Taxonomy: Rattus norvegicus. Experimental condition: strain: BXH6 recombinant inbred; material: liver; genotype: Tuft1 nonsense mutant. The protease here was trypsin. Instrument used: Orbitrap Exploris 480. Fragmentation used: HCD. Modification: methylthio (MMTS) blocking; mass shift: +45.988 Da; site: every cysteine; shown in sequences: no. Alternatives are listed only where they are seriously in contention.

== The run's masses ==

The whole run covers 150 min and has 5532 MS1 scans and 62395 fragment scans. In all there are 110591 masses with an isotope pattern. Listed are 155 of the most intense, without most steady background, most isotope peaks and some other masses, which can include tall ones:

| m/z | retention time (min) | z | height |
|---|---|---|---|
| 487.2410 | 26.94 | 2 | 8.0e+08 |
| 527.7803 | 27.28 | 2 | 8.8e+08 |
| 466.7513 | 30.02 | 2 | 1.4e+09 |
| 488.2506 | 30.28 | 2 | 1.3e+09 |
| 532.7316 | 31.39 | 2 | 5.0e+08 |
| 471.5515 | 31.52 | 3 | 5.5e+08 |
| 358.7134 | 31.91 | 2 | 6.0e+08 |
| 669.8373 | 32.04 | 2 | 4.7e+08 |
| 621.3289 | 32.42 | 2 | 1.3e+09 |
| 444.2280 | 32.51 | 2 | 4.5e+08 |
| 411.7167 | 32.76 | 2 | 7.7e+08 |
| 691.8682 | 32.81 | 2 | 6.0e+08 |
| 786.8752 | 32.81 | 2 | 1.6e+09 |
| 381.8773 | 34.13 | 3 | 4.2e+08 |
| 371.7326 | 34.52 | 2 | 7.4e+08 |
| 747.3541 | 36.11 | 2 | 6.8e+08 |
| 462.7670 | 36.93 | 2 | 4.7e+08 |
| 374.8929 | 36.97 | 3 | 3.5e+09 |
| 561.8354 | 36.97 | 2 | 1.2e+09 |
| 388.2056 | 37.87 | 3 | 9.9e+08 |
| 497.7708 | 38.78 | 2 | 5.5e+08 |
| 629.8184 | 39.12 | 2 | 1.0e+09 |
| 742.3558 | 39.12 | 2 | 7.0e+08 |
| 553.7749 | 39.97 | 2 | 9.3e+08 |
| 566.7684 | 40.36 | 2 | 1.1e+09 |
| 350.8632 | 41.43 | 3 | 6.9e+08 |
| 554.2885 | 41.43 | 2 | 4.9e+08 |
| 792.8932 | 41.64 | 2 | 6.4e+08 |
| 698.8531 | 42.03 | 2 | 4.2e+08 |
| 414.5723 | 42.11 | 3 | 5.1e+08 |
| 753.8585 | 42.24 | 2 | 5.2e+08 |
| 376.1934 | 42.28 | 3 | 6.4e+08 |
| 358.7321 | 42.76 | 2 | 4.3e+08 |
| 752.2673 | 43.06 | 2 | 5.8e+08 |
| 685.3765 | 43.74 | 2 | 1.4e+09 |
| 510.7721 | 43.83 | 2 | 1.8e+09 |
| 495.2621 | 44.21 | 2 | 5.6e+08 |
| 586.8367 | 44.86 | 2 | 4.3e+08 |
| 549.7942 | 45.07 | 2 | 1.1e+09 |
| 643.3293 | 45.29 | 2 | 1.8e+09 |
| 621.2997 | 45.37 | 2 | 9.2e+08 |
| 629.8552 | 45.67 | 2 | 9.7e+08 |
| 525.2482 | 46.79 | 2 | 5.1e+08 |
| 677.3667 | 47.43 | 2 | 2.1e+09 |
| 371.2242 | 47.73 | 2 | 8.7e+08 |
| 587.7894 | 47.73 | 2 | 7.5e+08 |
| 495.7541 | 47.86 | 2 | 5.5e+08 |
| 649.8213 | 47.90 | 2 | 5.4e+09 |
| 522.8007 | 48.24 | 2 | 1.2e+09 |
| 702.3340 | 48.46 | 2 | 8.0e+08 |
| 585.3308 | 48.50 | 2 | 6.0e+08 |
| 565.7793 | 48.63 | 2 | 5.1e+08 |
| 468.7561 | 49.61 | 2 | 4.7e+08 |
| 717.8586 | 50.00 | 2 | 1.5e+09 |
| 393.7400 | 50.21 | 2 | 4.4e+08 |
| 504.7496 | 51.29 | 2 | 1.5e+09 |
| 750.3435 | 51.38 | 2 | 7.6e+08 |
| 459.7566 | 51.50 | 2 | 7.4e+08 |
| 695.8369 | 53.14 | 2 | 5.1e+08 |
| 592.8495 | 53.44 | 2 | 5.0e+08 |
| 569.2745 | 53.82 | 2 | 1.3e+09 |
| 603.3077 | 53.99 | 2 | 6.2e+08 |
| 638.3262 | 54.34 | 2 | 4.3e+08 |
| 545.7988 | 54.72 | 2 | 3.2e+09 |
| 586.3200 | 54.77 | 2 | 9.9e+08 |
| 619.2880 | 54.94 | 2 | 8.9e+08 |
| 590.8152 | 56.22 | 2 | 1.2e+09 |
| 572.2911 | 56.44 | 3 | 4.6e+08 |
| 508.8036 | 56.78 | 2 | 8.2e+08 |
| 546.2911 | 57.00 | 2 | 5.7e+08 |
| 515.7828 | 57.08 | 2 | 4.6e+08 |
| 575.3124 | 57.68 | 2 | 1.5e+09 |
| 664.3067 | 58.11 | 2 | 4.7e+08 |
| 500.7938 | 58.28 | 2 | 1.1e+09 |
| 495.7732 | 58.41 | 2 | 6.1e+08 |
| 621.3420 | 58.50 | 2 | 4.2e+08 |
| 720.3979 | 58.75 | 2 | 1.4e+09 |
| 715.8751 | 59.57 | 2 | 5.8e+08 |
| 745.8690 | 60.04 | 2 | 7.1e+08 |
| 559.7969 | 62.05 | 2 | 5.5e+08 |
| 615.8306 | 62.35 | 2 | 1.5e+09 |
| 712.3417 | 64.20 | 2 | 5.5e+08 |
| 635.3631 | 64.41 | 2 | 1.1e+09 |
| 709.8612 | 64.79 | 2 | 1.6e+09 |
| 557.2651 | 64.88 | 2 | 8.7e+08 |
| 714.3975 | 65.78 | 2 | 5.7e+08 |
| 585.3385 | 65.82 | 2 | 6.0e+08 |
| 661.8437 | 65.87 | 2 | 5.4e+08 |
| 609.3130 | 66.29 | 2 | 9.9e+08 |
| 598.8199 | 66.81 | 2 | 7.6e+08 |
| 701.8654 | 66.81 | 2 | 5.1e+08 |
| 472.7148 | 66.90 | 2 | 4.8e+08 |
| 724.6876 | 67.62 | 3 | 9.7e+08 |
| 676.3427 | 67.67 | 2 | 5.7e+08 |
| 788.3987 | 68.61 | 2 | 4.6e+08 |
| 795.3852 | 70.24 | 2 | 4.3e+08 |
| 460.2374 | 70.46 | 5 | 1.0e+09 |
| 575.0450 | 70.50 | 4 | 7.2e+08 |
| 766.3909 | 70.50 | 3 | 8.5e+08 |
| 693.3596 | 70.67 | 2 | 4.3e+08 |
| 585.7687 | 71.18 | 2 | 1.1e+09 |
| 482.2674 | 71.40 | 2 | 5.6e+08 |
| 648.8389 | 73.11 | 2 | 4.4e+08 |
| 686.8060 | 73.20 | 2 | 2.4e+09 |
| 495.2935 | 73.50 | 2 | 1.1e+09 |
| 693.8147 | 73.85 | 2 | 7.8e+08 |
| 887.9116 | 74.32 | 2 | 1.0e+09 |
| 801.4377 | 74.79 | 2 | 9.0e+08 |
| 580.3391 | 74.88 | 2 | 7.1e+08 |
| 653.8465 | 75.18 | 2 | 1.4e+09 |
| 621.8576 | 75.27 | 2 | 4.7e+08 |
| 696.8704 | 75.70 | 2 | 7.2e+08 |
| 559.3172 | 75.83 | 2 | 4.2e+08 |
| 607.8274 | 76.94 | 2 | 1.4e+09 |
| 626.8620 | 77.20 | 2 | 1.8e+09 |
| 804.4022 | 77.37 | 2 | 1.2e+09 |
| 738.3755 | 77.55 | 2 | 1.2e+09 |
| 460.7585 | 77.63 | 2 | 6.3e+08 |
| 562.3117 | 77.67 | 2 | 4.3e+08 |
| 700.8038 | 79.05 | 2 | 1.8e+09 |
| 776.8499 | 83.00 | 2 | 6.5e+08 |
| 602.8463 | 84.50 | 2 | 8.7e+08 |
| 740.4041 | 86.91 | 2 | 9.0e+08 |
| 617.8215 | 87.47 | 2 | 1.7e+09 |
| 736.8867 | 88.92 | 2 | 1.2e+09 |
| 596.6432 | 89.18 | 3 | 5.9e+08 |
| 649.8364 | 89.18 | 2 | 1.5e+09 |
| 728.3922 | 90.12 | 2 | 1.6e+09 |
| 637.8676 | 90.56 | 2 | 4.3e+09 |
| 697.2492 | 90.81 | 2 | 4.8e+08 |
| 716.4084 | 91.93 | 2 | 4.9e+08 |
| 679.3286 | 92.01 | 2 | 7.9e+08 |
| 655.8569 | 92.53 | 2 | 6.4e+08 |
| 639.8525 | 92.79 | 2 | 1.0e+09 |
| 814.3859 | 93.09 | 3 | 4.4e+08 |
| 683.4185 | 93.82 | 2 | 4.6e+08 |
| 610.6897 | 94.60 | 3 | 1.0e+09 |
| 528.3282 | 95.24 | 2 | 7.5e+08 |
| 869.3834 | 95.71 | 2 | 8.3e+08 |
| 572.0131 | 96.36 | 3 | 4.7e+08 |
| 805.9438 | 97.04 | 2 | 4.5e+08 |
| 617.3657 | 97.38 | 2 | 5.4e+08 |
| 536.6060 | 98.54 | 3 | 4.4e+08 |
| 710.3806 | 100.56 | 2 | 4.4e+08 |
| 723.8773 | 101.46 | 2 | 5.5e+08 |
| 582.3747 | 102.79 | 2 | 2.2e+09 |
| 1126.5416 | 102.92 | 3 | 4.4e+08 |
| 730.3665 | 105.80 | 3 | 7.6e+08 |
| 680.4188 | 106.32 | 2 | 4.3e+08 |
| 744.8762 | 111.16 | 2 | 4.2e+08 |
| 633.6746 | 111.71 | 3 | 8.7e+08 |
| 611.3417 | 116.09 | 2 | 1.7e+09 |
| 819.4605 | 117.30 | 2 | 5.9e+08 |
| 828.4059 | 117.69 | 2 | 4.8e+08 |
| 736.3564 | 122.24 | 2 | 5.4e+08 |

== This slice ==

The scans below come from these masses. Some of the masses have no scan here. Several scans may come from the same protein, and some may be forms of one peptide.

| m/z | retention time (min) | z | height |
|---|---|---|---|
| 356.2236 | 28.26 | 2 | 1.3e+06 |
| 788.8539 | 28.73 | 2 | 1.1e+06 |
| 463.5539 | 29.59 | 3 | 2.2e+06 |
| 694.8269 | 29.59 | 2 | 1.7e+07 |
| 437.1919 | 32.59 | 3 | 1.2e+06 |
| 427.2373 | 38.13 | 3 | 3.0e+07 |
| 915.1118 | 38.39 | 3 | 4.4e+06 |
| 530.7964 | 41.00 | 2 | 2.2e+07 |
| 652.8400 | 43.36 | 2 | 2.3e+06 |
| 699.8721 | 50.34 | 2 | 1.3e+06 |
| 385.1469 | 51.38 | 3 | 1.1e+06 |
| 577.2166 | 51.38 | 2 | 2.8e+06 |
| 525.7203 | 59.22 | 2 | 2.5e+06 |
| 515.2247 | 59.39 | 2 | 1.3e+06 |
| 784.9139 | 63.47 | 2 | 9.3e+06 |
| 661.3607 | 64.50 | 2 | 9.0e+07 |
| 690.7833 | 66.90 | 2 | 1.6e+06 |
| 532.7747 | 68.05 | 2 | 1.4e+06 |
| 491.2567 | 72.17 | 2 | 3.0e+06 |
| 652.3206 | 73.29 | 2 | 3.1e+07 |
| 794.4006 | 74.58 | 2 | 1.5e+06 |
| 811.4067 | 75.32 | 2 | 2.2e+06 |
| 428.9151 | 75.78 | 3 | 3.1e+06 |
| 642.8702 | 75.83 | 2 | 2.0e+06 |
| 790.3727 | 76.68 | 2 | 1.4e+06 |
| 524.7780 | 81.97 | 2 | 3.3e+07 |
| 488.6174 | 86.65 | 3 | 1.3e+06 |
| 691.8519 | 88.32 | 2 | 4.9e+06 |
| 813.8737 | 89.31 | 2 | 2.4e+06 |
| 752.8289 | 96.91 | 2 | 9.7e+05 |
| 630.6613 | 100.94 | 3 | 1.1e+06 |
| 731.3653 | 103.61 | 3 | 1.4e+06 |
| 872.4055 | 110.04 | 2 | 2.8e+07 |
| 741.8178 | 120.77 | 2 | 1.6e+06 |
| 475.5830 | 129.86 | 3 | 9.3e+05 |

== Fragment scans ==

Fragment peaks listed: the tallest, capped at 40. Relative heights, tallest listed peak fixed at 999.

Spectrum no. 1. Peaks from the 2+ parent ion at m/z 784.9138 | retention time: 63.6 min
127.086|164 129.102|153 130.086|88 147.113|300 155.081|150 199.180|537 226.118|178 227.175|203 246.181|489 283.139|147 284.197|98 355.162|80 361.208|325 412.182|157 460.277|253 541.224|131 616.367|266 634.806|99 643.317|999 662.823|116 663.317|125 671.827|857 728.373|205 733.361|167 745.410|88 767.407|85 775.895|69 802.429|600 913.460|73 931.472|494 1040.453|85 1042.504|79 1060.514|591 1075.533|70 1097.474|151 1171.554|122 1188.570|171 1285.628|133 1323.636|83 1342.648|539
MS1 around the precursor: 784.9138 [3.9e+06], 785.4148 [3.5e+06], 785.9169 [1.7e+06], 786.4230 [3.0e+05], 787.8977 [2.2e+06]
Leading candidate: LLGPQEEGEGVVDVK 0.99
From: Peroxisomal membrane protein PEX14 (Pex14, Q642G4)
Fragment matches: 127.09 [internal GP-CO], 129.10 [y1-H2O], 130.09 [y1-NH3], 147.11 [y1], 155.08 [internal GP], 199.18 [a2], 226.12 [internal PQ], 227.18 [b2], 246.18 [y2], 283.14 [internal GPQ], 284.20 [b3], 355.16 [internal PQE], 361.21 [y3], 412.18 [internal GPQE], 460.28 [y4], 541.22 [internal PQEEG], 616.37 [y6], 634.81 [y12-NH3 2+], 643.32 [y12 2+], 662.82 [y13-H2O 2+], 663.32 [y13-NH3 2+], 671.83 [y13 2+], 728.37 [y14 2+], 745.41 [y7], 802.43 [y8], 913.46 [y9-H2O], 931.47 [y9], 1042.50 [y10-H2O], 1060.51 [y10], 1171.55 [y11-NH3], 1188.57 [y11], 1285.63 [y12], 1323.64 [b13], 1342.65 [y13]

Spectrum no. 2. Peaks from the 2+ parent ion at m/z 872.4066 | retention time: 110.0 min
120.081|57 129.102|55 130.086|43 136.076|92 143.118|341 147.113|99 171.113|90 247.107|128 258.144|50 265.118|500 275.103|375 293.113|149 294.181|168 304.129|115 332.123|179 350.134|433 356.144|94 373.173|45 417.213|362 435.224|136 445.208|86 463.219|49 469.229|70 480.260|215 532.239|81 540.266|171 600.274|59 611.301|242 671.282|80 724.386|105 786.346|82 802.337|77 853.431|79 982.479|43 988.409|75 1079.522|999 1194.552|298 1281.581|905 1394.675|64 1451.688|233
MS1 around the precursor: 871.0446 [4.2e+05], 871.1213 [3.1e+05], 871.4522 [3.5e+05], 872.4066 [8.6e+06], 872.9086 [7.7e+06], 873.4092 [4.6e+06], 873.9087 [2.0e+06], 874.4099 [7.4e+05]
Leading candidate: EYGISDPEEIMWFK 0.99
From: Peroxisomal acyl-coenzyme A oxidase 1 (Acox1, P07872)
Fragment matches: 120.08 [Imm-F], 129.10 [y1-H2O], 130.09 [y1-NH3], 136.08 [Imm-Y], 143.12 [internal GI-CO], 147.11 [y1], 171.11 [internal GI], 258.14 [internal GIS], 265.12 [a2], 275.10 [b2-H2O], 293.11 [b2], 294.18 [y2], 332.12 [b3-H2O], 350.13 [b3], 356.14 [internal PEE], 373.17 [internal GISD], 435.22 [a4], 445.21 [b4-H2O], 463.22 [b4], 469.23 [internal PEEI], 480.26 [y3], 532.24 [b5-H2O], 540.27 [y8 2+], 600.27 [internal PEEIM], 611.30 [y4], 724.39 [y5], 786.35 [internal PEEIMW], 853.43 [y6], 982.48 [y7], 1079.52 [y8], 1194.55 [y9], 1281.58 [y10], 1394.68 [y11], 1451.69 [y12]

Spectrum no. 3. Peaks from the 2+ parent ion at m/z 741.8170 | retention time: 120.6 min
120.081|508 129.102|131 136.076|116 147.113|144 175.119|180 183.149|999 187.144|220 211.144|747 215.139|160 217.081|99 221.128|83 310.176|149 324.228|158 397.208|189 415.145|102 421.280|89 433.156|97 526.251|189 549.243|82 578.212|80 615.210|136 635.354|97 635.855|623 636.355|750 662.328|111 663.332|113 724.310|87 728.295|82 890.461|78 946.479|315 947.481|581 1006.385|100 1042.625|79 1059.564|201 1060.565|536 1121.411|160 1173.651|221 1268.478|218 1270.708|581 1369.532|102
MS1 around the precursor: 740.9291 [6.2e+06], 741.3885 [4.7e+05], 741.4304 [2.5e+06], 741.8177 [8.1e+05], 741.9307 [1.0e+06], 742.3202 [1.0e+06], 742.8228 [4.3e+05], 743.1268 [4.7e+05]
Leading candidate: ITFDDYIACCVK 0.99
From: Sorcin (Sri, A0ABK0LNI2)
Fragment matches: 120.08 [Imm-F], 129.10 [y1-H2O], 136.08 [Imm-Y], 147.11 [y1], 187.14 [a2], 215.14 [b2], 615.21 [y5], 728.30 [y6], 1006.39 [y8], 1121.41 [y9], 1268.48 [y10], 1369.53 [y11]

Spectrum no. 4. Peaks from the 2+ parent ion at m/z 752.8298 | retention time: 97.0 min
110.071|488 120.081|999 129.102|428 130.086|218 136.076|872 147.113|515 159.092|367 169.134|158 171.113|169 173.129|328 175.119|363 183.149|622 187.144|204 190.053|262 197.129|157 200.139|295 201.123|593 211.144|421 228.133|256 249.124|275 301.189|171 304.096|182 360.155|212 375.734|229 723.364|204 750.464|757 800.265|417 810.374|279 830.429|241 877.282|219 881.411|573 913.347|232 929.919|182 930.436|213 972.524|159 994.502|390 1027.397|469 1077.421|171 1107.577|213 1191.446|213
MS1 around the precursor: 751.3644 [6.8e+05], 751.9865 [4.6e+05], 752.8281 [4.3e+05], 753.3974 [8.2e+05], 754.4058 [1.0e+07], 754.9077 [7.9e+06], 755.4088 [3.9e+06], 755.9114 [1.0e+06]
Leading candidate: ISLNSLCYGDMDK 0.90
From: Copine 3 (Cpne3, D3ZLA3)
Fragment matches: 129.10 [y1-H2O], 130.09 [y1-NH3], 136.08 [Imm-Y], 147.11 [y1], 173.13 [a2], 201.12 [b2], 304.10 [internal GDM], 877.28 [y7], 1191.45 [y10]

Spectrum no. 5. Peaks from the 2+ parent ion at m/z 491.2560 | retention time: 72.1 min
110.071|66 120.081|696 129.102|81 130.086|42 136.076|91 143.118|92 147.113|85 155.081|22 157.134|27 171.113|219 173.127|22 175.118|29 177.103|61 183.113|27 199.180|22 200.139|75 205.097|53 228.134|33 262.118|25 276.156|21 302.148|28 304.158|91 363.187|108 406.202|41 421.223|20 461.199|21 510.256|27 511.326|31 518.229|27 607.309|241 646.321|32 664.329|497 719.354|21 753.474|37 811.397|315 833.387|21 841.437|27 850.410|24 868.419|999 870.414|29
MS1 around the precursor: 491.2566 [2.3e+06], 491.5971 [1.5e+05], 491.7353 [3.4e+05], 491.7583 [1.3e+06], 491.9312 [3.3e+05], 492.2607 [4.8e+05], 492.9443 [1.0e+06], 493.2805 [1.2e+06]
Leading candidate: IGFGPFSEK 0.99
From: Fibronectin type III domain containing 3a (Fndc3a, A0A8I6AXU9)
Fragment matches: 120.08 [Imm-F], 129.10 [y1-H2O], 130.09 [y1-NH3], 143.12 [a2], 147.11 [y1], 155.08 [internal GP], 171.11 [b2], 177.10 [internal GF-CO], 205.10 [internal GF], 262.12 [internal GFG], 276.16 [y2], 302.15 [internal FGP], 304.16 [y5 2+], 363.19 [y3], 406.20 [y7 2+], 461.20 [internal PFSE], 510.26 [y4], 607.31 [y5], 646.32 [y6-H2O], 664.33 [y6], 811.40 [y7], 850.41 [y8-H2O], 868.42 [y8]

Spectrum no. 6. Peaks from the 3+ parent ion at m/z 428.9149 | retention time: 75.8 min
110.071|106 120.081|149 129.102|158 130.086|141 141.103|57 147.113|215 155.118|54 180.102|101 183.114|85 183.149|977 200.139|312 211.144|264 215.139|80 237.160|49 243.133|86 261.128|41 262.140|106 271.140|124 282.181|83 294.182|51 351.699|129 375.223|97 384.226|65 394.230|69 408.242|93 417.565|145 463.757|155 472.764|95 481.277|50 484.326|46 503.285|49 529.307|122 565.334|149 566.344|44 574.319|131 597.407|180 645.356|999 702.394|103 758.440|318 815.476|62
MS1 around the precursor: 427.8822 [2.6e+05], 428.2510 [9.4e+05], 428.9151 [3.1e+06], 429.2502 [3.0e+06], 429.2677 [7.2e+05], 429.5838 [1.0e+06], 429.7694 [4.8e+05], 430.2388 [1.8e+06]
Leading candidate: NLLEIHGTLFK 0.99
From: NAD-dependent protein deacylase sirtuin-5, mitochondrial (Sirt5, Q68FX9)
Fragment matches: 110.07 [Imm-H], 120.08 [Imm-F], 129.10 [y1-H2O], 130.09 [y1-NH3], 147.11 [y1], 200.14 [a2], 294.18 [y2], 351.70 [y6 2+], 408.24 [y7 2+], 463.76 [y8-H2O 2+], 472.76 [y8 2+], 529.31 [y9 2+], 565.33 [y5], 702.39 [y6], 815.48 [y7]

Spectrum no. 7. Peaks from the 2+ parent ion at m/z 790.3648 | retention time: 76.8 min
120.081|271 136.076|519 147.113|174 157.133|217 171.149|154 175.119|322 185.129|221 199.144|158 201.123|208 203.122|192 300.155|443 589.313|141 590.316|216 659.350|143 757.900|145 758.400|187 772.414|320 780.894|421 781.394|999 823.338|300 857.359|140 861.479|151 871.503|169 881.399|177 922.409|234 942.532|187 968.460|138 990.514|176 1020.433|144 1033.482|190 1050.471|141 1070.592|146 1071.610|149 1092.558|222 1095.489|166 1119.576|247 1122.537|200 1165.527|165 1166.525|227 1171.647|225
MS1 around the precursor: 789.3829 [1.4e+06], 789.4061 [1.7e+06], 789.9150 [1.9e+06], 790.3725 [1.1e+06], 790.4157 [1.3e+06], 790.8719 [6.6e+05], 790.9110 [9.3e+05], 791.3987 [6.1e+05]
Leading candidate: VMEGLQVGNECLNK 0.90
From: Charged multivesicular body protein 6 (Chmp6, A0A8I6AQ75)
Fragment matches: 147.11 [y1], 203.12 [a2], 823.34 [y7], 922.41 [y8], 1050.47 [y9]

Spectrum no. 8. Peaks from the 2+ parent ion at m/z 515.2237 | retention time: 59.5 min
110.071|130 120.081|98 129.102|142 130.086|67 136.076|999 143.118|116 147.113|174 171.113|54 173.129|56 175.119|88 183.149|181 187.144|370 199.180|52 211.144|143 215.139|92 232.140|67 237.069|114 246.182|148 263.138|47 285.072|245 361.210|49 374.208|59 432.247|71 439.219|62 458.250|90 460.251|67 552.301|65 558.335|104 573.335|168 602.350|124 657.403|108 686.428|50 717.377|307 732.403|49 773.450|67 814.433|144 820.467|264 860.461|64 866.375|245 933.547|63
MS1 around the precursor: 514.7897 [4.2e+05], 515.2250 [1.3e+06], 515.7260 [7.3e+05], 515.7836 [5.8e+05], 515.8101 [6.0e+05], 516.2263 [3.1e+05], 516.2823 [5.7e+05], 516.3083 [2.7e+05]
Leading candidate: YCDGIADVK 0.99
From: Protein SGT1 homolog (Sugt1, B0BN85)
Fragment matches: 129.10 [y1-H2O], 130.09 [y1-NH3], 136.08 [Imm-Y], 143.12 [internal GI-CO], 147.11 [y1], 171.11 [internal GI], 246.18 [y2], 285.07 [a2], 361.21 [y3], 432.25 [y4], 602.35 [y6], 717.38 [y7], 866.38 [y8]

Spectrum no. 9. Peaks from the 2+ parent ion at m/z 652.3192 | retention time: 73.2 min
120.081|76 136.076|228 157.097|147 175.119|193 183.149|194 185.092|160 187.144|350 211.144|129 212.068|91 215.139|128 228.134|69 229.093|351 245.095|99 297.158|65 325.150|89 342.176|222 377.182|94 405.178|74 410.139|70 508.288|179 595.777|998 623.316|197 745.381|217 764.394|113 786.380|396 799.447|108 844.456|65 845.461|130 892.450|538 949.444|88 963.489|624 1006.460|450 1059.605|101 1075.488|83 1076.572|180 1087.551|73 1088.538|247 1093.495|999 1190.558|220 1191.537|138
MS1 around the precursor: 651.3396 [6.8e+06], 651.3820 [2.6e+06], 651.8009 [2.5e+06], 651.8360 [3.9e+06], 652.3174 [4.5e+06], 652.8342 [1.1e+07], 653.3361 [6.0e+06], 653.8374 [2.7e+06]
Leading candidate: LPSGYYDFSVR 0.99
From: Dolichyl-diphosphooligosaccharide--protein glycosyltransferase subunit 2 (Rpn2, P25235)
Fragment matches: 120.08 [Imm-F], 136.08 [Imm-Y], 157.10 [internal PS-CO], 175.12 [y1], 183.15 [a2], 185.09 [internal PS], 211.14 [b2], 405.18 [internal PSGY], 508.29 [y4], 595.78 [y10 2+], 623.32 [y5], 786.38 [y6], 949.44 [y7], 1006.46 [y8], 1075.49 [y9-H2O], 1093.50 [y9], 1190.56 [y10]

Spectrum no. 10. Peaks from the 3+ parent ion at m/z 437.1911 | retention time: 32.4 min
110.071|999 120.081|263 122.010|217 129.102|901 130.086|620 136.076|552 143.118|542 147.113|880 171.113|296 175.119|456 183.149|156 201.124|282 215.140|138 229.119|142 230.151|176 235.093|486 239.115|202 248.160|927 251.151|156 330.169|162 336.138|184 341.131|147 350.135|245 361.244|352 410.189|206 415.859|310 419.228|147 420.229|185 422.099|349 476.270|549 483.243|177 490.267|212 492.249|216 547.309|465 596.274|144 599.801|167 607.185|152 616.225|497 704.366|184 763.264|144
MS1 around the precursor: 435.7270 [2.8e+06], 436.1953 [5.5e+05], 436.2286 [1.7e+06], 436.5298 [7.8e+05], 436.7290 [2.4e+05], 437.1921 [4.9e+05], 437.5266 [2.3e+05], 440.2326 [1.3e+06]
Leading candidate: CLHTDM(ox)ADITK 0.99
From: N-acetyltransferase 8 (Nat8, Q9QXT3) (or a close relative)
Fragment matches: 110.07 [Imm-H], 122.01 [a1], 129.10 [y1-H2O], 130.09 [y1-NH3], 147.11 [y1], 201.12 [internal DI-CO], 215.14 [internal IT], 229.12 [internal DI], 230.15 [y2-H2O], 235.09 [a2], 239.12 [internal HT], 248.16 [y2], 251.15 [internal LH], 361.24 [y3], 415.86 [precursor-CH4SO 3+], 476.27 [y4], 547.31 [y5], 616.23 [b5], 763.26 [b6]

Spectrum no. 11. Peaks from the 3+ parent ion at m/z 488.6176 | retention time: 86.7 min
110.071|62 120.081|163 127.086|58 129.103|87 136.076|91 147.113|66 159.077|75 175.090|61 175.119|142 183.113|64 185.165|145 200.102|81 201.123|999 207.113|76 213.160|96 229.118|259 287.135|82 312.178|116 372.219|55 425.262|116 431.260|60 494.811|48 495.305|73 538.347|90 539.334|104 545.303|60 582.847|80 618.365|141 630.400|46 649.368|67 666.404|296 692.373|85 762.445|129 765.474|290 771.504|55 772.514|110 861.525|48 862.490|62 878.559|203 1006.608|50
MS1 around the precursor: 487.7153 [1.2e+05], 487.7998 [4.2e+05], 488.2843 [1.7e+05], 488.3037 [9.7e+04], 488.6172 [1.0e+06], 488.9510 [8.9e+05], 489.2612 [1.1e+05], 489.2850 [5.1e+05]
Leading candidate: DLASAQLVQILHR 0.99
From: Rap1 GTPase-GDP dissociation stimulator 1 (Rap1gds1, A0A0G2K1D2)
Fragment matches: 110.07 [Imm-H], 159.08 [internal AS], 175.12 [y1], 185.17 [internal LV-CO], 200.10 [internal AQ], 201.12 [a2], 213.16 [internal LV], 229.12 [b2], 287.14 [internal SAQ], 312.18 [y2], 425.26 [y3], 538.35 [y4], 539.33 [y9 2+], 582.85 [y10 2+], 618.37 [y11 2+], 666.40 [y5], 765.47 [y6], 861.53 [y7-NH3], 878.56 [y7], 1006.61 [y8]

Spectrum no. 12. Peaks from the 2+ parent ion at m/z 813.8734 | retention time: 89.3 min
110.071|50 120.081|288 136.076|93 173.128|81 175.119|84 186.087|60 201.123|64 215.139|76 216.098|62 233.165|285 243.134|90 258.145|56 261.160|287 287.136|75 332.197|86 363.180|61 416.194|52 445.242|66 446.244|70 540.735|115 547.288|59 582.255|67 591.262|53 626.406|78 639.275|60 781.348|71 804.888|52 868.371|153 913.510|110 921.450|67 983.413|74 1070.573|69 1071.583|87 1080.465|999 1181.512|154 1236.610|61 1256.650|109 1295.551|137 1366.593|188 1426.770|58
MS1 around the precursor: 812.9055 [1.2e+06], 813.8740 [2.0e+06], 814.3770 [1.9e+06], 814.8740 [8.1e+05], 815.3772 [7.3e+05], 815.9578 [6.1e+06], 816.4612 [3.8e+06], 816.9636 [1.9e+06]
Leading candidate: IFANTPDSGCVLGMR 0.99
From: ATP-dependent 6-phosphofructokinase, muscle type (Pfkm, P47858)
Fragment matches: 120.08 [Imm-F], 175.12 [y1], 186.09 [internal AN], 216.10 [internal NT], 233.17 [a2], 261.16 [b2], 287.14 [internal ANT], 332.20 [b3], 363.18 [y3], 446.24 [b4], 540.74 [y10 2+], 547.29 [b5], 582.26 [y11-H2O 2+], 591.26 [y11 2+], 639.28 [y12-H2O 2+], 781.35 [y7], 983.41 [y9], 1080.47 [y10], 1181.51 [y11], 1295.55 [y12], 1366.59 [y13]

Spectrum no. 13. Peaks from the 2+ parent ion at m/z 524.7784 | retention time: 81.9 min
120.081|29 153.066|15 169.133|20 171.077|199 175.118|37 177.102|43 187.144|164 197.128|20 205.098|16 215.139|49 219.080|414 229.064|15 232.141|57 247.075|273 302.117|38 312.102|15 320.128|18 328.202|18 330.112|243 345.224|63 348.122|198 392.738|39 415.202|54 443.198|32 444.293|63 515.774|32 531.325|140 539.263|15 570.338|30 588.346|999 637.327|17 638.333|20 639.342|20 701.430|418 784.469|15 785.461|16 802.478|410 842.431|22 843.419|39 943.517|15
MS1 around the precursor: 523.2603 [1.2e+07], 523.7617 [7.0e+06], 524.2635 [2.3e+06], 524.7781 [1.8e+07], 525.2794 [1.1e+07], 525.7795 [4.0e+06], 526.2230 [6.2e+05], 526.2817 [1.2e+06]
Leading candidate: DMTLGSVLGR 0.99
From: Peroxisomal acyl-coenzyme A oxidase 1 (Acox1, P07872)
Fragment matches: 175.12 [y1], 187.14 [internal TL-CO], 197.13 [internal TL-H2O], 215.14 [internal TL], 219.08 [a2], 229.06 [b2-H2O], 232.14 [y2], 247.08 [b2], 320.13 [a3], 328.20 [y3-NH3], 330.11 [b3-H2O], 345.22 [y3], 348.12 [b3], 392.74 [y8-H2O 2+], 443.20 [b4-H2O], 444.29 [y4], 515.77 [precursor-H2O 2+], 531.33 [y5], 570.34 [y6-H2O], 588.35 [y6], 701.43 [y7], 784.47 [y8-H2O], 802.48 [y8]

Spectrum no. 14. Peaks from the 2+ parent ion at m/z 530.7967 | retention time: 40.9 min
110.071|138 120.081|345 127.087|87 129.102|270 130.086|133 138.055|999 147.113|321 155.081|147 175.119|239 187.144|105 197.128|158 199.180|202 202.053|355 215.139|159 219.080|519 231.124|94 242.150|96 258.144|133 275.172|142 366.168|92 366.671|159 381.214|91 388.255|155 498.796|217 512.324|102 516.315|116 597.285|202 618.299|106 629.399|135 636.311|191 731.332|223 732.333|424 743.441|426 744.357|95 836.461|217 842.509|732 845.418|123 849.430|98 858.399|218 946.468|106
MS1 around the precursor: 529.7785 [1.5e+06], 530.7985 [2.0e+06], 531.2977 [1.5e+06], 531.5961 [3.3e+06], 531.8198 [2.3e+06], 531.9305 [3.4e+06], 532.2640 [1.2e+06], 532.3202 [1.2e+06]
Leading candidate: AM(ox)VNLQIQK 0.99
From: CDGSH iron-sulfur domain-containing protein 1 (Cisd1, B0K020)
Fragment matches: 129.10 [y1-H2O], 130.09 [y1-NH3], 147.11 [y1], 155.08 [b2-CH4SO], 219.08 [b2], 258.14 [y2-NH3], 275.17 [y2], 388.26 [y3], 498.80 [precursor-CH4SO 2+], 516.32 [y4], 629.40 [y5], 743.44 [y6], 842.51 [y7]
Further peaks fit a co-eluting peptide: KHPDASVNFSEFSK, 3+, precursor 531.60. Ions: 381.21 [y3], 597.29 [y5], 636.31 [b6], 744.36 [y6], 858.40 [y7]

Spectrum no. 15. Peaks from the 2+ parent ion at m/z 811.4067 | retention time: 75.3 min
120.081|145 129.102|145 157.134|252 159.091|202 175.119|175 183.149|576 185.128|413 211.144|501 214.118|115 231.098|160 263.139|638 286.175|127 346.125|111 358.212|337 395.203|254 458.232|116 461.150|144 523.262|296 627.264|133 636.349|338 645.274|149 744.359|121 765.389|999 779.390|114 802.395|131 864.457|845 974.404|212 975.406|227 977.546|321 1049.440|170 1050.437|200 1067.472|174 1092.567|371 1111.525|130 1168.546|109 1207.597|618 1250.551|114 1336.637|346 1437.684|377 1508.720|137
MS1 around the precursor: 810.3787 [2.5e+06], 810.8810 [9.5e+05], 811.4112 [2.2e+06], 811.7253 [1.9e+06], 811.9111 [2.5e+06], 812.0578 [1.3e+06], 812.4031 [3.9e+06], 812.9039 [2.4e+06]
Leading candidate: IATEDDLVEIQGYR 0.99
From: Mitofusin-1 (Mfn1, Q8R4Z9)
Fragment matches: 157.13 [a2], 175.12 [y1], 185.13 [b2], 231.10 [internal TE], 286.18 [b3], 346.13 [internal TED], 395.20 [y3], 461.15 [internal TEDD], 523.26 [y4], 627.26 [b6-H2O], 636.35 [y5], 645.27 [b6], 765.39 [y6], 802.40 [precursor-H2O 2+], 864.46 [y7], 977.55 [y8], 1092.57 [y9], 1207.60 [y10], 1336.64 [y11], 1437.68 [y12], 1508.72 [y13]

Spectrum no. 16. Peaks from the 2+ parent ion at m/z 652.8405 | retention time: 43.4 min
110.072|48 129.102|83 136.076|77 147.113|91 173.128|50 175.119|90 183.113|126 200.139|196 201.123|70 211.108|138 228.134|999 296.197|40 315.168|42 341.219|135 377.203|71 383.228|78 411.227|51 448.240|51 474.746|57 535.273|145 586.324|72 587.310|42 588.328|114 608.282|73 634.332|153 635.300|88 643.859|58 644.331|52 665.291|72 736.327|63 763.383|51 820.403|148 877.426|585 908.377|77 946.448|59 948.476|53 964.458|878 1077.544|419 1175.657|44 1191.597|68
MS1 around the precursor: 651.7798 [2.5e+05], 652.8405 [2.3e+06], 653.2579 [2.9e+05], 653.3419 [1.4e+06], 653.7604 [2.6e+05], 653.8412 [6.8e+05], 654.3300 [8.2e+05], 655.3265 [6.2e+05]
Leading candidate: LNLSGGEVSATEK 0.99
From: Ectonucleotide pyrophosphatase/phosphodiesterase family member 3 (Enpp3, P97675)
Fragment matches: 129.10 [y1-H2O], 147.11 [y1], 173.13 [internal LS-CO], 183.11 [internal LS-H2O], 200.14 [a2], 201.12 [internal LS], 211.11 [b2-NH3], 228.13 [b2], 315.17 [internal NLS], 341.22 [b3], 377.20 [y3], 411.23 [b4-NH3], 448.24 [y4], 535.27 [y5], 644.33 [precursor-NH3 2+], 763.38 [y7], 820.40 [y8], 877.43 [y9], 946.45 [y10-H2O], 964.46 [y10], 1077.54 [y11]

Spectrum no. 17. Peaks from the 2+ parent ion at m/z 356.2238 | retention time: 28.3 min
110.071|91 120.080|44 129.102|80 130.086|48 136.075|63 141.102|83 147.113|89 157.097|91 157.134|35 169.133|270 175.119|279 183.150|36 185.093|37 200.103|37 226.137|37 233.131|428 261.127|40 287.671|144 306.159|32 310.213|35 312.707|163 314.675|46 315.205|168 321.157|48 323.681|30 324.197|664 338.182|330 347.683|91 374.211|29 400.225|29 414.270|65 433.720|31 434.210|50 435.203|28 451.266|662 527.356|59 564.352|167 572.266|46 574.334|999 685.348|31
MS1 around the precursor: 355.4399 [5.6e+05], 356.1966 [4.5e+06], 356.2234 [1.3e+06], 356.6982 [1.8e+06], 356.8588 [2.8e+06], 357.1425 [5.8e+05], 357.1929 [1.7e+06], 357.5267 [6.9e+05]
Leading candidate: SPLVPAK 0.90
From: Phosphatase and actin regulator 4 (Phactr4, A0A8I6AQY6)
Fragment matches: 129.10 [y1-H2O], 130.09 [y1-NH3], 147.11 [y1], 157.10 [a2], 185.09 [b2], 312.71 [y6 2+], 315.21 [y3], 414.27 [y4], 527.36 [y5]

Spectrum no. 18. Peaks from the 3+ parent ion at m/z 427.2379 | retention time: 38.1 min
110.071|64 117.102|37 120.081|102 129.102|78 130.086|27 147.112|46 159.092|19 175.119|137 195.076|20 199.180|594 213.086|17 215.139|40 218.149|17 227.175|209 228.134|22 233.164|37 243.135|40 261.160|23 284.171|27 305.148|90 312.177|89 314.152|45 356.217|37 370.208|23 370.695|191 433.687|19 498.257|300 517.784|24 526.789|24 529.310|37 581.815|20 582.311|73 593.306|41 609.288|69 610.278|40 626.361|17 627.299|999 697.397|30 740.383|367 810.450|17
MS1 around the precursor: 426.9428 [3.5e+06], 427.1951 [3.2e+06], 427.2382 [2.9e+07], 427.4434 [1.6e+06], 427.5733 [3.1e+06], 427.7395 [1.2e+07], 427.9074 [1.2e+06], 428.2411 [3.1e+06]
Leading candidate: VQELAHELAAAK 0.90
From: Peroxisomal membrane protein PEX14 (Pex14, Q642G4)
Fragment matches: 110.07 [Imm-H], 129.10 [y1-H2O], 130.09 [y1-NH3], 147.11 [y1], 218.15 [y2], 228.13 [b2], 370.21 [y7 2+], 517.78 [y10-H2O 2+], 526.79 [y10 2+], 581.82 [y11-H2O 2+], 582.31 [y11-NH3 2+], 810.45 [y8]

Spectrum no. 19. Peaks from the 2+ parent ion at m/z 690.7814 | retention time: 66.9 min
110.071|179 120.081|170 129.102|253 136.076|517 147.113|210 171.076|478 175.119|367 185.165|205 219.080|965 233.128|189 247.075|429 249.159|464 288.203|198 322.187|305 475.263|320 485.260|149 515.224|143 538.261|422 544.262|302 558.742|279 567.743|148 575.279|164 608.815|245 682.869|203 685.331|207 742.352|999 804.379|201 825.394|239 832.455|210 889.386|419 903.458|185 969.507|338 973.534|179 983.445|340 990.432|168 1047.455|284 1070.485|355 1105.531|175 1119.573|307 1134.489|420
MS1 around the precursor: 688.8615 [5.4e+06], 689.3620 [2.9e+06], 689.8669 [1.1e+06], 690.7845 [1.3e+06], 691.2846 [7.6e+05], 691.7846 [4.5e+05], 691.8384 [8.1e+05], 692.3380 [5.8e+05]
Leading candidate: DMSGTM(ox)GFSEFR 0.99
From: Sorcin (Sri, A0ABK0LNI2)
Fragment matches: 120.08 [Imm-F], 175.12 [y1], 219.08 [a2], 247.08 [b2], 322.19 [y2], 515.22 [y9-H2O 2+], 538.26 [y4], 558.74 [y10-H2O 2+], 567.74 [y10 2+], 685.33 [y5], 742.35 [y6], 825.39 [y7-CH4SO], 889.39 [y7], 990.43 [y8], 1047.46 [y9], 1070.49 [y10-CH4SO], 1134.49 [y10]

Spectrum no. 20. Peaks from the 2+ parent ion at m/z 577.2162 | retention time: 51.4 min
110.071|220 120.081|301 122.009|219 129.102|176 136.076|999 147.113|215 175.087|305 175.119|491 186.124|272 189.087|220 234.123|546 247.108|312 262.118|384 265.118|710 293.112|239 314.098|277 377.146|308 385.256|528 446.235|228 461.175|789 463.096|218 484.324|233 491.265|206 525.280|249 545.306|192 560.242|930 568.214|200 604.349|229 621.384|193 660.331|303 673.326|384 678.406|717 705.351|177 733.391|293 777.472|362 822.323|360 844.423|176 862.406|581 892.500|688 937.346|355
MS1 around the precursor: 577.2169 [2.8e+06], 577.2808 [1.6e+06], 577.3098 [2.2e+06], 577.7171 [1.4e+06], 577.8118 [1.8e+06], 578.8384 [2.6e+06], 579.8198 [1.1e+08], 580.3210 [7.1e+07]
Leading candidate: ESDCLVCHR 0.99
From: Receptor protein-tyrosine kinase (Egfr, A0ABK0LZB0)
Fragment matches: 110.07 [Imm-H], 175.12 [y1], 189.09 [a2], 314.10 [b3-H2O], 461.18 [y3], 463.10 [b4-H2O], 560.24 [y4], 568.21 [precursor-H2O 2+], 673.33 [y5], 822.32 [y6], 937.35 [y7]
Further peaks fit a co-eluting peptide: NFDVGHVPIR, 2+, precursor 577.31. Ions: 262.12 [b2], 377.15 [b3], 385.26 [y3], 484.32 [y4], 621.38 [y5], 678.41 [y6], 777.47 [y7], 892.50 [y8]

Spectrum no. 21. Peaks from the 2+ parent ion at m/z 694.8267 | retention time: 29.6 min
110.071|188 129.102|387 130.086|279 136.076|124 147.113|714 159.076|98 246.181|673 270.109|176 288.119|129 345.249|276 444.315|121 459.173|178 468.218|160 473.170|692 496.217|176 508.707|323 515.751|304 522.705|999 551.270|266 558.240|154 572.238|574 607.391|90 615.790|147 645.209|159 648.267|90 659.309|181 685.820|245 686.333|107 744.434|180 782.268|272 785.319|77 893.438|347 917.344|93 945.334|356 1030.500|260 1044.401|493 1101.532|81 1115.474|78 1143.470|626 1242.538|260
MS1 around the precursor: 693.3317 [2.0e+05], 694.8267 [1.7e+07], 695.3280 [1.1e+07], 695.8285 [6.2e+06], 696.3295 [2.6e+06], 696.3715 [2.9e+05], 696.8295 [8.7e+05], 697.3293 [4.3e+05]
Leading candidate: ASEAHCHYVVVK 0.99
From: Peroxisomal acyl-coenzyme A oxidase 1 (Acox1, P07872)
Fragment matches: 110.07 [Imm-H], 129.10 [y1-H2O], 130.09 [y1-NH3], 136.08 [Imm-Y], 147.11 [y1], 159.08 [b2], 246.18 [y2], 270.11 [b3-H2O], 288.12 [b3], 345.25 [y3], 444.32 [y4], 468.22 [a5], 473.17 [b8 2+], 496.22 [b5], 515.75 [y8 2+], 522.71 [b9 2+], 551.27 [y9 2+], 572.24 [b10 2+], 615.79 [y10 2+], 645.21 [b6], 659.31 [y11 2+], 685.82 [precursor-H2O 2+], 744.43 [y6], 782.27 [b7], 893.44 [y7], 917.34 [a8], 945.33 [b8], 1030.50 [y8], 1044.40 [b9], 1101.53 [y9], 1115.47 [a10], 1143.47 [b10], 1242.54 [b11]

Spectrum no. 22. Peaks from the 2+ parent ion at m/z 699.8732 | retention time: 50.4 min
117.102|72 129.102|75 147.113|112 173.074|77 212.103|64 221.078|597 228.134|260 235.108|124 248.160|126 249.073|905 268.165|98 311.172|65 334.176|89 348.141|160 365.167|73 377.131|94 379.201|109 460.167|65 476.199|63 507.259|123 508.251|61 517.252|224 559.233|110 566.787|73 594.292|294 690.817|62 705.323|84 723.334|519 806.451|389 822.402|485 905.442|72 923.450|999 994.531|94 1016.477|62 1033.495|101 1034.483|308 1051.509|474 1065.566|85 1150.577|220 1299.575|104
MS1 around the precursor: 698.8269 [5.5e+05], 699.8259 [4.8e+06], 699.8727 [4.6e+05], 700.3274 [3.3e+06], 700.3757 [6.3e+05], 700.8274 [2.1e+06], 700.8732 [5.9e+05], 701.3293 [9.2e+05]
Leading candidate: SFVASTPAPTPAPR 0.90
From: Phosphatase and actin regulator 4 (Phactr4, A0A8I6AQY6)
Fragment matches: 235.11 [b2], 334.18 [b3], 806.45 [y8], 994.53 [y10], 1065.57 [y11]
Further peaks fit a co-eluting peptide: VCVQTVESGAMTK, 2+, precursor 699.83. Ions: 147.11 [y1], 248.16 [y2], 249.07 [b2], 348.14 [b3], 379.20 [y3], 476.20 [b4], 507.26 [y5], 594.29 [y6], 723.33 [y7], 822.40 [y8], 923.45 [y9], 1051.51 [y10], 1150.58 [y11], 1299.58 [y12]

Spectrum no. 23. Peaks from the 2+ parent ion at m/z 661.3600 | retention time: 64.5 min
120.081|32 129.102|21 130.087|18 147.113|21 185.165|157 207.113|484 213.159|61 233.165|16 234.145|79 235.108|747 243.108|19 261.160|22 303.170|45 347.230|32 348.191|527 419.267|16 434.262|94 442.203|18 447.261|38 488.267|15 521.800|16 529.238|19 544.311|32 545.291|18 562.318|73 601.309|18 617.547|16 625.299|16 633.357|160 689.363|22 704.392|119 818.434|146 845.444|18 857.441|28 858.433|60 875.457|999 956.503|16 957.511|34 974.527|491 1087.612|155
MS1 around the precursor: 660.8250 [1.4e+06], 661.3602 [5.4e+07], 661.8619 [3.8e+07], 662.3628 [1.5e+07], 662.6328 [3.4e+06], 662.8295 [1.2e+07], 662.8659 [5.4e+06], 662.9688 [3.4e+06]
Leading candidate: SFLVGNAAQSLSK 0.99
From: Peroxisomal acyl-coenzyme A oxidase 1 (Acox1, P07872)
Fragment matches: 120.08 [Imm-F], 129.10 [y1-H2O], 130.09 [y1-NH3], 147.11 [y1], 185.17 [internal LV-CO], 207.11 [a2], 213.16 [internal LV], 233.17 [internal FL-CO], 234.15 [y2], 235.11 [b2], 243.11 [internal GNA], 261.16 [internal FL], 347.23 [y3], 348.19 [b3], 419.27 [a4], 434.26 [y4], 447.26 [b4], 544.31 [y11 2+], 545.29 [y5-NH3], 562.32 [y5], 633.36 [y6], 689.36 [b7], 704.39 [y7], 818.43 [y8], 857.44 [y9-H2O], 858.43 [y9-NH3], 875.46 [y9], 957.51 [y10-NH3], 974.53 [y10], 1087.61 [y11]

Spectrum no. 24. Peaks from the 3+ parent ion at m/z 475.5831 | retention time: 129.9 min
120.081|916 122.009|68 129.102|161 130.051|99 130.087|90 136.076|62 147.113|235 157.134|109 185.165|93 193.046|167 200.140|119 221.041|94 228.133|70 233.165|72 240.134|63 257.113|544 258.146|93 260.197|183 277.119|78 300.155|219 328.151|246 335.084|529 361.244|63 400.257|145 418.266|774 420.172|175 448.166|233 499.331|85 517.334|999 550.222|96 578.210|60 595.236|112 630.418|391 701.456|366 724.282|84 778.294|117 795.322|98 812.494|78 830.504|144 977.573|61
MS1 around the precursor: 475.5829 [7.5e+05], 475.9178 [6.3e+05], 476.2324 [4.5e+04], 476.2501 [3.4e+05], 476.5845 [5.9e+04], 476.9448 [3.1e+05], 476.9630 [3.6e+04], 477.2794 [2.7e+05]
Leading candidate: CANLFEALVGTLK 0.99
From: Costars family protein ABRACL (Abracl, A6JP92)
Fragment matches: 120.08 [Imm-F], 122.01 [a1], 129.10 [y1-H2O], 130.09 [y1-NH3], 147.11 [y1], 193.05 [a2], 200.14 [internal NL-CO], 221.04 [b2], 228.13 [internal NL], 240.13 [internal VGT-H2O], 258.15 [internal VGT], 260.20 [y2], 277.12 [internal FE], 335.08 [b3], 361.24 [y3], 400.26 [y4-H2O], 418.27 [y4], 420.17 [a4], 448.17 [b4], 517.33 [y5], 578.21 [b5-NH3], 595.24 [b5], 630.42 [y6], 701.46 [y7], 724.28 [b6], 778.29 [b7-NH3], 795.32 [b7], 812.49 [y8-H2O], 830.50 [y8], 977.57 [y9]

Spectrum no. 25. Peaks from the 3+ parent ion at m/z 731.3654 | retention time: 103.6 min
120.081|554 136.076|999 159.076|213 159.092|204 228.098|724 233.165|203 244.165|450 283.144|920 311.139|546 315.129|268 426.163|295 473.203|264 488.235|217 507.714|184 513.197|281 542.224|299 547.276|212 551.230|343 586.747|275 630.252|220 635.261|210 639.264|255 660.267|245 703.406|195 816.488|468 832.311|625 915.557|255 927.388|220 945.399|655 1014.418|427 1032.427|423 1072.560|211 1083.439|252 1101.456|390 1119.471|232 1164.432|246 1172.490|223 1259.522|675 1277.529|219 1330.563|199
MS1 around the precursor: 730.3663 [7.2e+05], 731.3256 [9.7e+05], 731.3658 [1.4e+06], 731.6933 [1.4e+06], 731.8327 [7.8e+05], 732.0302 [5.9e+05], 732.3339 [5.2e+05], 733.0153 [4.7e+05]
Leading candidate: GREENISCDNLVLEINSLK 0.60
From: Translation initiation factor eIF2B subunit epsilon (Eif2b5, Q64350), if the peptide is right
Fragment matches: 228.10 [b4-NH3 2+], 630.25 [b11-H2O 2+], 639.26 [b11 2+], 703.41 [y6], 816.49 [y7], 915.56 [y8], 1164.43 [b10], 1259.52 [b11-H2O], 1277.53 [b11]

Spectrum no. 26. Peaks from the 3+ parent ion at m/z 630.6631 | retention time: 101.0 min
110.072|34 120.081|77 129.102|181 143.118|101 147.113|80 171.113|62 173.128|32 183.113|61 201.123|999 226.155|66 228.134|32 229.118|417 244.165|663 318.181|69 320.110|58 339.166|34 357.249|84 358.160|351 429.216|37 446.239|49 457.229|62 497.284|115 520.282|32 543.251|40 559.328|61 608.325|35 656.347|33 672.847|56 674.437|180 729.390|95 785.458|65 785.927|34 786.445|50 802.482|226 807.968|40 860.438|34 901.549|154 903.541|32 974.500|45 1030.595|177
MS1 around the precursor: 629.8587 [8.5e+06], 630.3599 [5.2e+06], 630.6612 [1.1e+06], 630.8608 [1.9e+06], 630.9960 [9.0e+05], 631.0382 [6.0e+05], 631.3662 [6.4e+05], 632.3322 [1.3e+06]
Leading candidate: GLCLLEQIDSFKPPQR 0.90
From: HBS1-like protein (Hbs1l, Q6AXM7)
Fragment matches: 120.08 [Imm-F], 143.12 [a2], 171.11 [b2], 320.11 [b3], 497.28 [y4], 608.33 [y10 2+], 672.85 [y11 2+], 729.39 [y12 2+], 785.93 [y13 2+], 860.44 [y14 2+], 974.50 [y8]
Further peaks fit a co-eluting peptide: DIEVQGFLIPK, 2+, precursor 629.86. Ions: 147.11 [y1], 229.12 [b2], 244.17 [y2], 357.25 [y3], 358.16 [b3], 457.23 [b4], 802.48 [y7], 901.55 [y8], 1030.60 [y9]

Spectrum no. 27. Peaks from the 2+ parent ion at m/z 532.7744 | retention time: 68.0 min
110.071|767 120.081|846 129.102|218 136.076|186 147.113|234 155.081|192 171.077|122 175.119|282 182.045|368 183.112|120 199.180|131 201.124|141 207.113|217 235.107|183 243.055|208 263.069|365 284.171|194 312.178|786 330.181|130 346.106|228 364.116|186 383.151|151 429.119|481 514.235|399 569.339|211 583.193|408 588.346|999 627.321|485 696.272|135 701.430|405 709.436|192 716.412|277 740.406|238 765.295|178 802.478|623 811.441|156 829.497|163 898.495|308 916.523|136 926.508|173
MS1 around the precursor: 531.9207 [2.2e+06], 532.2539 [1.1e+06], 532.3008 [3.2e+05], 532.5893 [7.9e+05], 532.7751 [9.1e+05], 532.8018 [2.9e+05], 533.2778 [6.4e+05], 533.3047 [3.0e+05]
Relative to scan 13, the neutral mass is about 15.99 Da heavier. Recurring here: that scan's y1, y6, y7 and y8. Shifted by that mass: that scan's b2 to 263.07, b3 to 364.12.
Leading candidate: DM(ox)TLGSVLGR 0.90
From: Peroxisomal acyl-coenzyme A oxidase 1 (Acox1, P07872)
Fragment matches: 175.12 [y1], 263.07 [b2], 346.11 [b3-H2O], 364.12 [b3], 588.35 [y6], 701.43 [y7], 802.48 [y8]

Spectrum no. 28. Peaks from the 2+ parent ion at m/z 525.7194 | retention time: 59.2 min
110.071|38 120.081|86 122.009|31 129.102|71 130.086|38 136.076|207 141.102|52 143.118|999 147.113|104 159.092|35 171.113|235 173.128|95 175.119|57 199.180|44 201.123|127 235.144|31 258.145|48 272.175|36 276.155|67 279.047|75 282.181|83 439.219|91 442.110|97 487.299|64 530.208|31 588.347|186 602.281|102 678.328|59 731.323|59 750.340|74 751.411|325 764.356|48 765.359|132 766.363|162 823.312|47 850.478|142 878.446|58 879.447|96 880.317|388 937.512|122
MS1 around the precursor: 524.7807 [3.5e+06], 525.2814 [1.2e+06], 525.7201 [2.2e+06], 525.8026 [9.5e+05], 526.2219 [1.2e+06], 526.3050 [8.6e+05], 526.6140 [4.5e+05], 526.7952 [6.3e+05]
Leading candidate: GICEYYEK 0.99
From: Protein SGT1 homolog (Sugt1, B0BN85)
Fragment matches: 129.10 [y1-H2O], 130.09 [y1-NH3], 136.08 [Imm-Y], 143.12 [a2], 147.11 [y1], 171.11 [b2], 258.15 [y2-H2O], 276.16 [y2], 279.05 [internal CE], 439.22 [y3], 442.11 [internal CEY], 602.28 [y4], 731.32 [y5], 880.32 [y6]

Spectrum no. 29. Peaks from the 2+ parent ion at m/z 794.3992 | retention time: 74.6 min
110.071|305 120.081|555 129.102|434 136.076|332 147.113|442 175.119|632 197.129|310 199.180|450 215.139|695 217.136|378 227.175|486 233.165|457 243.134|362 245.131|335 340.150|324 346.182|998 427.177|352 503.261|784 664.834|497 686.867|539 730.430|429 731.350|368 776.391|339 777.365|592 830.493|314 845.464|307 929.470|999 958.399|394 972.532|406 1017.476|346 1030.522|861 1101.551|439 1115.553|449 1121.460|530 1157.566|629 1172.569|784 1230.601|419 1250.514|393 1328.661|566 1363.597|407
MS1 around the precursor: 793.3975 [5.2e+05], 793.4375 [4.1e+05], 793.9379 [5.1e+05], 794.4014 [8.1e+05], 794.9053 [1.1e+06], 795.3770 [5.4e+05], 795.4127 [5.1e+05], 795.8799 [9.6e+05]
Leading candidate: MLIDAQAEAAEQLGK 0.60
From: Rap1 GTPase-GDP dissociation stimulator 1 (Rap1gds1, A0A0G2K1D2), if the peptide is right
Fragment matches: 129.10 [y1-H2O], 147.11 [y1], 217.14 [a2], 245.13 [b2], 1115.55 [y11], 1230.60 [y12]

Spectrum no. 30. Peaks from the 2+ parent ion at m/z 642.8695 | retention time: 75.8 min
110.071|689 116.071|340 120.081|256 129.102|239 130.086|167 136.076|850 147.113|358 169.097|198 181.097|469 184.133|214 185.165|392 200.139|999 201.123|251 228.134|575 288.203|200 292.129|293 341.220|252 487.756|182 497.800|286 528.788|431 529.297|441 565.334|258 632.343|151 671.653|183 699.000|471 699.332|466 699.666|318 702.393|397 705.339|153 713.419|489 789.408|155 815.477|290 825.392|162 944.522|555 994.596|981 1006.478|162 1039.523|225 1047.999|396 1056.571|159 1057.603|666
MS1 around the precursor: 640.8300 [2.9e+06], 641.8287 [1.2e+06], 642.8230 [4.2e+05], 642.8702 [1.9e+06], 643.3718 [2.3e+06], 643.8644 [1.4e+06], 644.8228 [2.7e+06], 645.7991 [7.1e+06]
Same neutral mass as scan 6, in a different charge state and at about the same time. Recurring here: scan 6's y1, y5, y6 and y7.
Leading candidate: NLLEIHGTLFK 0.99
From: NAD-dependent protein deacylase sirtuin-5, mitochondrial (Sirt5, Q68FX9)
Fragment matches: 110.07 [Imm-H], 120.08 [Imm-F], 129.10 [y1-H2O], 130.09 [y1-NH3], 147.11 [y1], 200.14 [a2], 228.13 [b2], 341.22 [b3], 565.33 [y5], 702.39 [y6], 815.48 [y7], 944.52 [y8], 1057.60 [y9]

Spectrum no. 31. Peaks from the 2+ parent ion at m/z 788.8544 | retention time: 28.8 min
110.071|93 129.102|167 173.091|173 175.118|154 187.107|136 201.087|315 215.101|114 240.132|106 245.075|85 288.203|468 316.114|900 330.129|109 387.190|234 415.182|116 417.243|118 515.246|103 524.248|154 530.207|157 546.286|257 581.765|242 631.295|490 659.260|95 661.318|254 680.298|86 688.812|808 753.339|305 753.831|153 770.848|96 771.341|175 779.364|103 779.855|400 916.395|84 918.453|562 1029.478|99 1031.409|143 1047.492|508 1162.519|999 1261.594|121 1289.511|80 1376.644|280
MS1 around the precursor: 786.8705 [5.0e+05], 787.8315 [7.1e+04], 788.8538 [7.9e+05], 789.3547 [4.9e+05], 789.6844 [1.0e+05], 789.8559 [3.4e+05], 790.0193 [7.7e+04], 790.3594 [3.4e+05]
Leading candidate: AEDVDEKEDEELR 0.99
From: Translation initiation factor eIF2B subunit epsilon (Eif2b5, Q64350)
Fragment matches: 173.09 [a2], 175.12 [y1], 187.11 [internal DV-CO], 201.09 [b2], 215.10 [internal DV], 245.08 [internal ED], 288.20 [y2], 316.11 [b3], 330.13 [internal DVD], 387.19 [a4], 415.18 [b4], 417.24 [y3], 515.25 [y8-H2O 2+], 524.25 [y8 2+], 530.21 [b5], 546.29 [y4], 581.77 [y9 2+], 631.30 [y10 2+], 659.26 [b6], 661.32 [y5], 680.30 [y11-NH3 2+], 688.81 [y11 2+], 753.34 [y12 2+], 779.86 [precursor-H2O 2+], 916.40 [b8], 918.45 [y7], 1029.48 [y8-H2O], 1031.41 [b9], 1047.49 [y8], 1162.52 [y9], 1261.59 [y10], 1289.51 [b11], 1376.64 [y11]

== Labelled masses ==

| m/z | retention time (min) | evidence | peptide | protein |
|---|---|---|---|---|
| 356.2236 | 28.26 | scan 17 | SPLVPAK | Phactr4 |
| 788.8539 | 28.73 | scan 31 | AEDVDEKEDEELR | Eif2b5 |
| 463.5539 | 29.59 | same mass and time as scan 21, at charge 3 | ASEAHCHYVVVK | Acox1 |
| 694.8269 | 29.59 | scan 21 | ASEAHCHYVVVK | Acox1 |
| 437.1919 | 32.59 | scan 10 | CLHTDM(ox)ADITK | Nat8 (or a close relative) |
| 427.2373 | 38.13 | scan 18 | VQELAHELAAAK | Pex14 |
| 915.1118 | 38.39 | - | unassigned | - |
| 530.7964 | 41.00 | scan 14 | AM(ox)VNLQIQK | Cisd1 |
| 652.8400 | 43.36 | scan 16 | LNLSGGEVSATEK | Enpp3 |
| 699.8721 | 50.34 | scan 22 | SFVASTPAPTPAPR | Phactr4 |
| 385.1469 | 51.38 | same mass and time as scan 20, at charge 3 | ESDCLVCHR | Egfr |
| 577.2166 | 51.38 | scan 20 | ESDCLVCHR | Egfr |
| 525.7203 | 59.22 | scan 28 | GICEYYEK | Sugt1 |
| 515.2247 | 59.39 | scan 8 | YCDGIADVK | Sugt1 |
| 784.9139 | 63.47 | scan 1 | LLGPQEEGEGVVDVK | Pex14 |
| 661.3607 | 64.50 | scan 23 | SFLVGNAAQSLSK | Acox1 |
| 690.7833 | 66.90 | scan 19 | DMSGTM(ox)GFSEFR | Sri |
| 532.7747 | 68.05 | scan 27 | DM(ox)TLGSVLGR | Acox1 |
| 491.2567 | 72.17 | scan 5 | IGFGPFSEK | Fndc3a |
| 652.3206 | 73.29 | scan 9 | LPSGYYDFSVR | Rpn2 |
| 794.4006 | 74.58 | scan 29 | MLIDAQAEAAEQLGK (uncertain) | Rap1gds1, if the peptide is right |
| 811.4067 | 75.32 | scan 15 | IATEDDLVEIQGYR | Mfn1 |
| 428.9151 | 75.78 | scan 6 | NLLEIHGTLFK | Sirt5 |
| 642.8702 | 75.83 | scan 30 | NLLEIHGTLFK | Sirt5 |
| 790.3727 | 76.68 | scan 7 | VMEGLQVGNECLNK | Chmp6 |
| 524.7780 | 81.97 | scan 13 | DMTLGSVLGR | Acox1 |
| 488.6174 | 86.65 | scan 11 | DLASAQLVQILHR | Rap1gds1 |
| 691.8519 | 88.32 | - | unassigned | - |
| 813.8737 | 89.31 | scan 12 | IFANTPDSGCVLGMR | Pfkm |
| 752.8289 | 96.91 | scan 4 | ISLNSLCYGDMDK | Cpne3 |
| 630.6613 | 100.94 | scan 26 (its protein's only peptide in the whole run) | GLCLLEQIDSFKPPQR | Hbs1l (rests on one peptide) |
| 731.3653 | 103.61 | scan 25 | GREENISCDNLVLEINSLK (uncertain) | Eif2b5, if the peptide is right |
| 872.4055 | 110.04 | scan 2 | EYGISDPEEIMWFK | Acox1 |
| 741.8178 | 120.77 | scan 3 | ITFDDYIACCVK | Sri |
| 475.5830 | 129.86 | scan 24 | CANLFEALVGTLK | Abracl |

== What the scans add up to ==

- Scans 1 and 18: 2 peptides of Peroxisomal membrane protein PEX14 (Pex14, Q642G4). These scans cover residues 184-195 and 292-306 of its 376 residues.
- Scans 2, 13, 21, 23 and 27: 4 peptides of Peroxisomal acyl-coenzyme A oxidase 1 (Acox1, P07872). These scans cover residues 76-89, 283-295, 526-537 and 614-623 of its 661 residues.
- Scans 3 and 19: 2 peptides of Sorcin (Sri, A0ABK0LNI2). These scans cover residues 125-136 and 194-205 of its 235 residues.
- Scans 8 and 28: 2 peptides of Protein SGT1 homolog (Sugt1, B0BN85). These scans cover residues 61-69 and 86-93 of its 336 residues.
- Scans 17 and 22: 2 peptides of Phosphatase and actin regulator 4 (Phactr4, A0A8I6AQY6). These scans cover residues 248-261 and 382-388 of its 725 residues.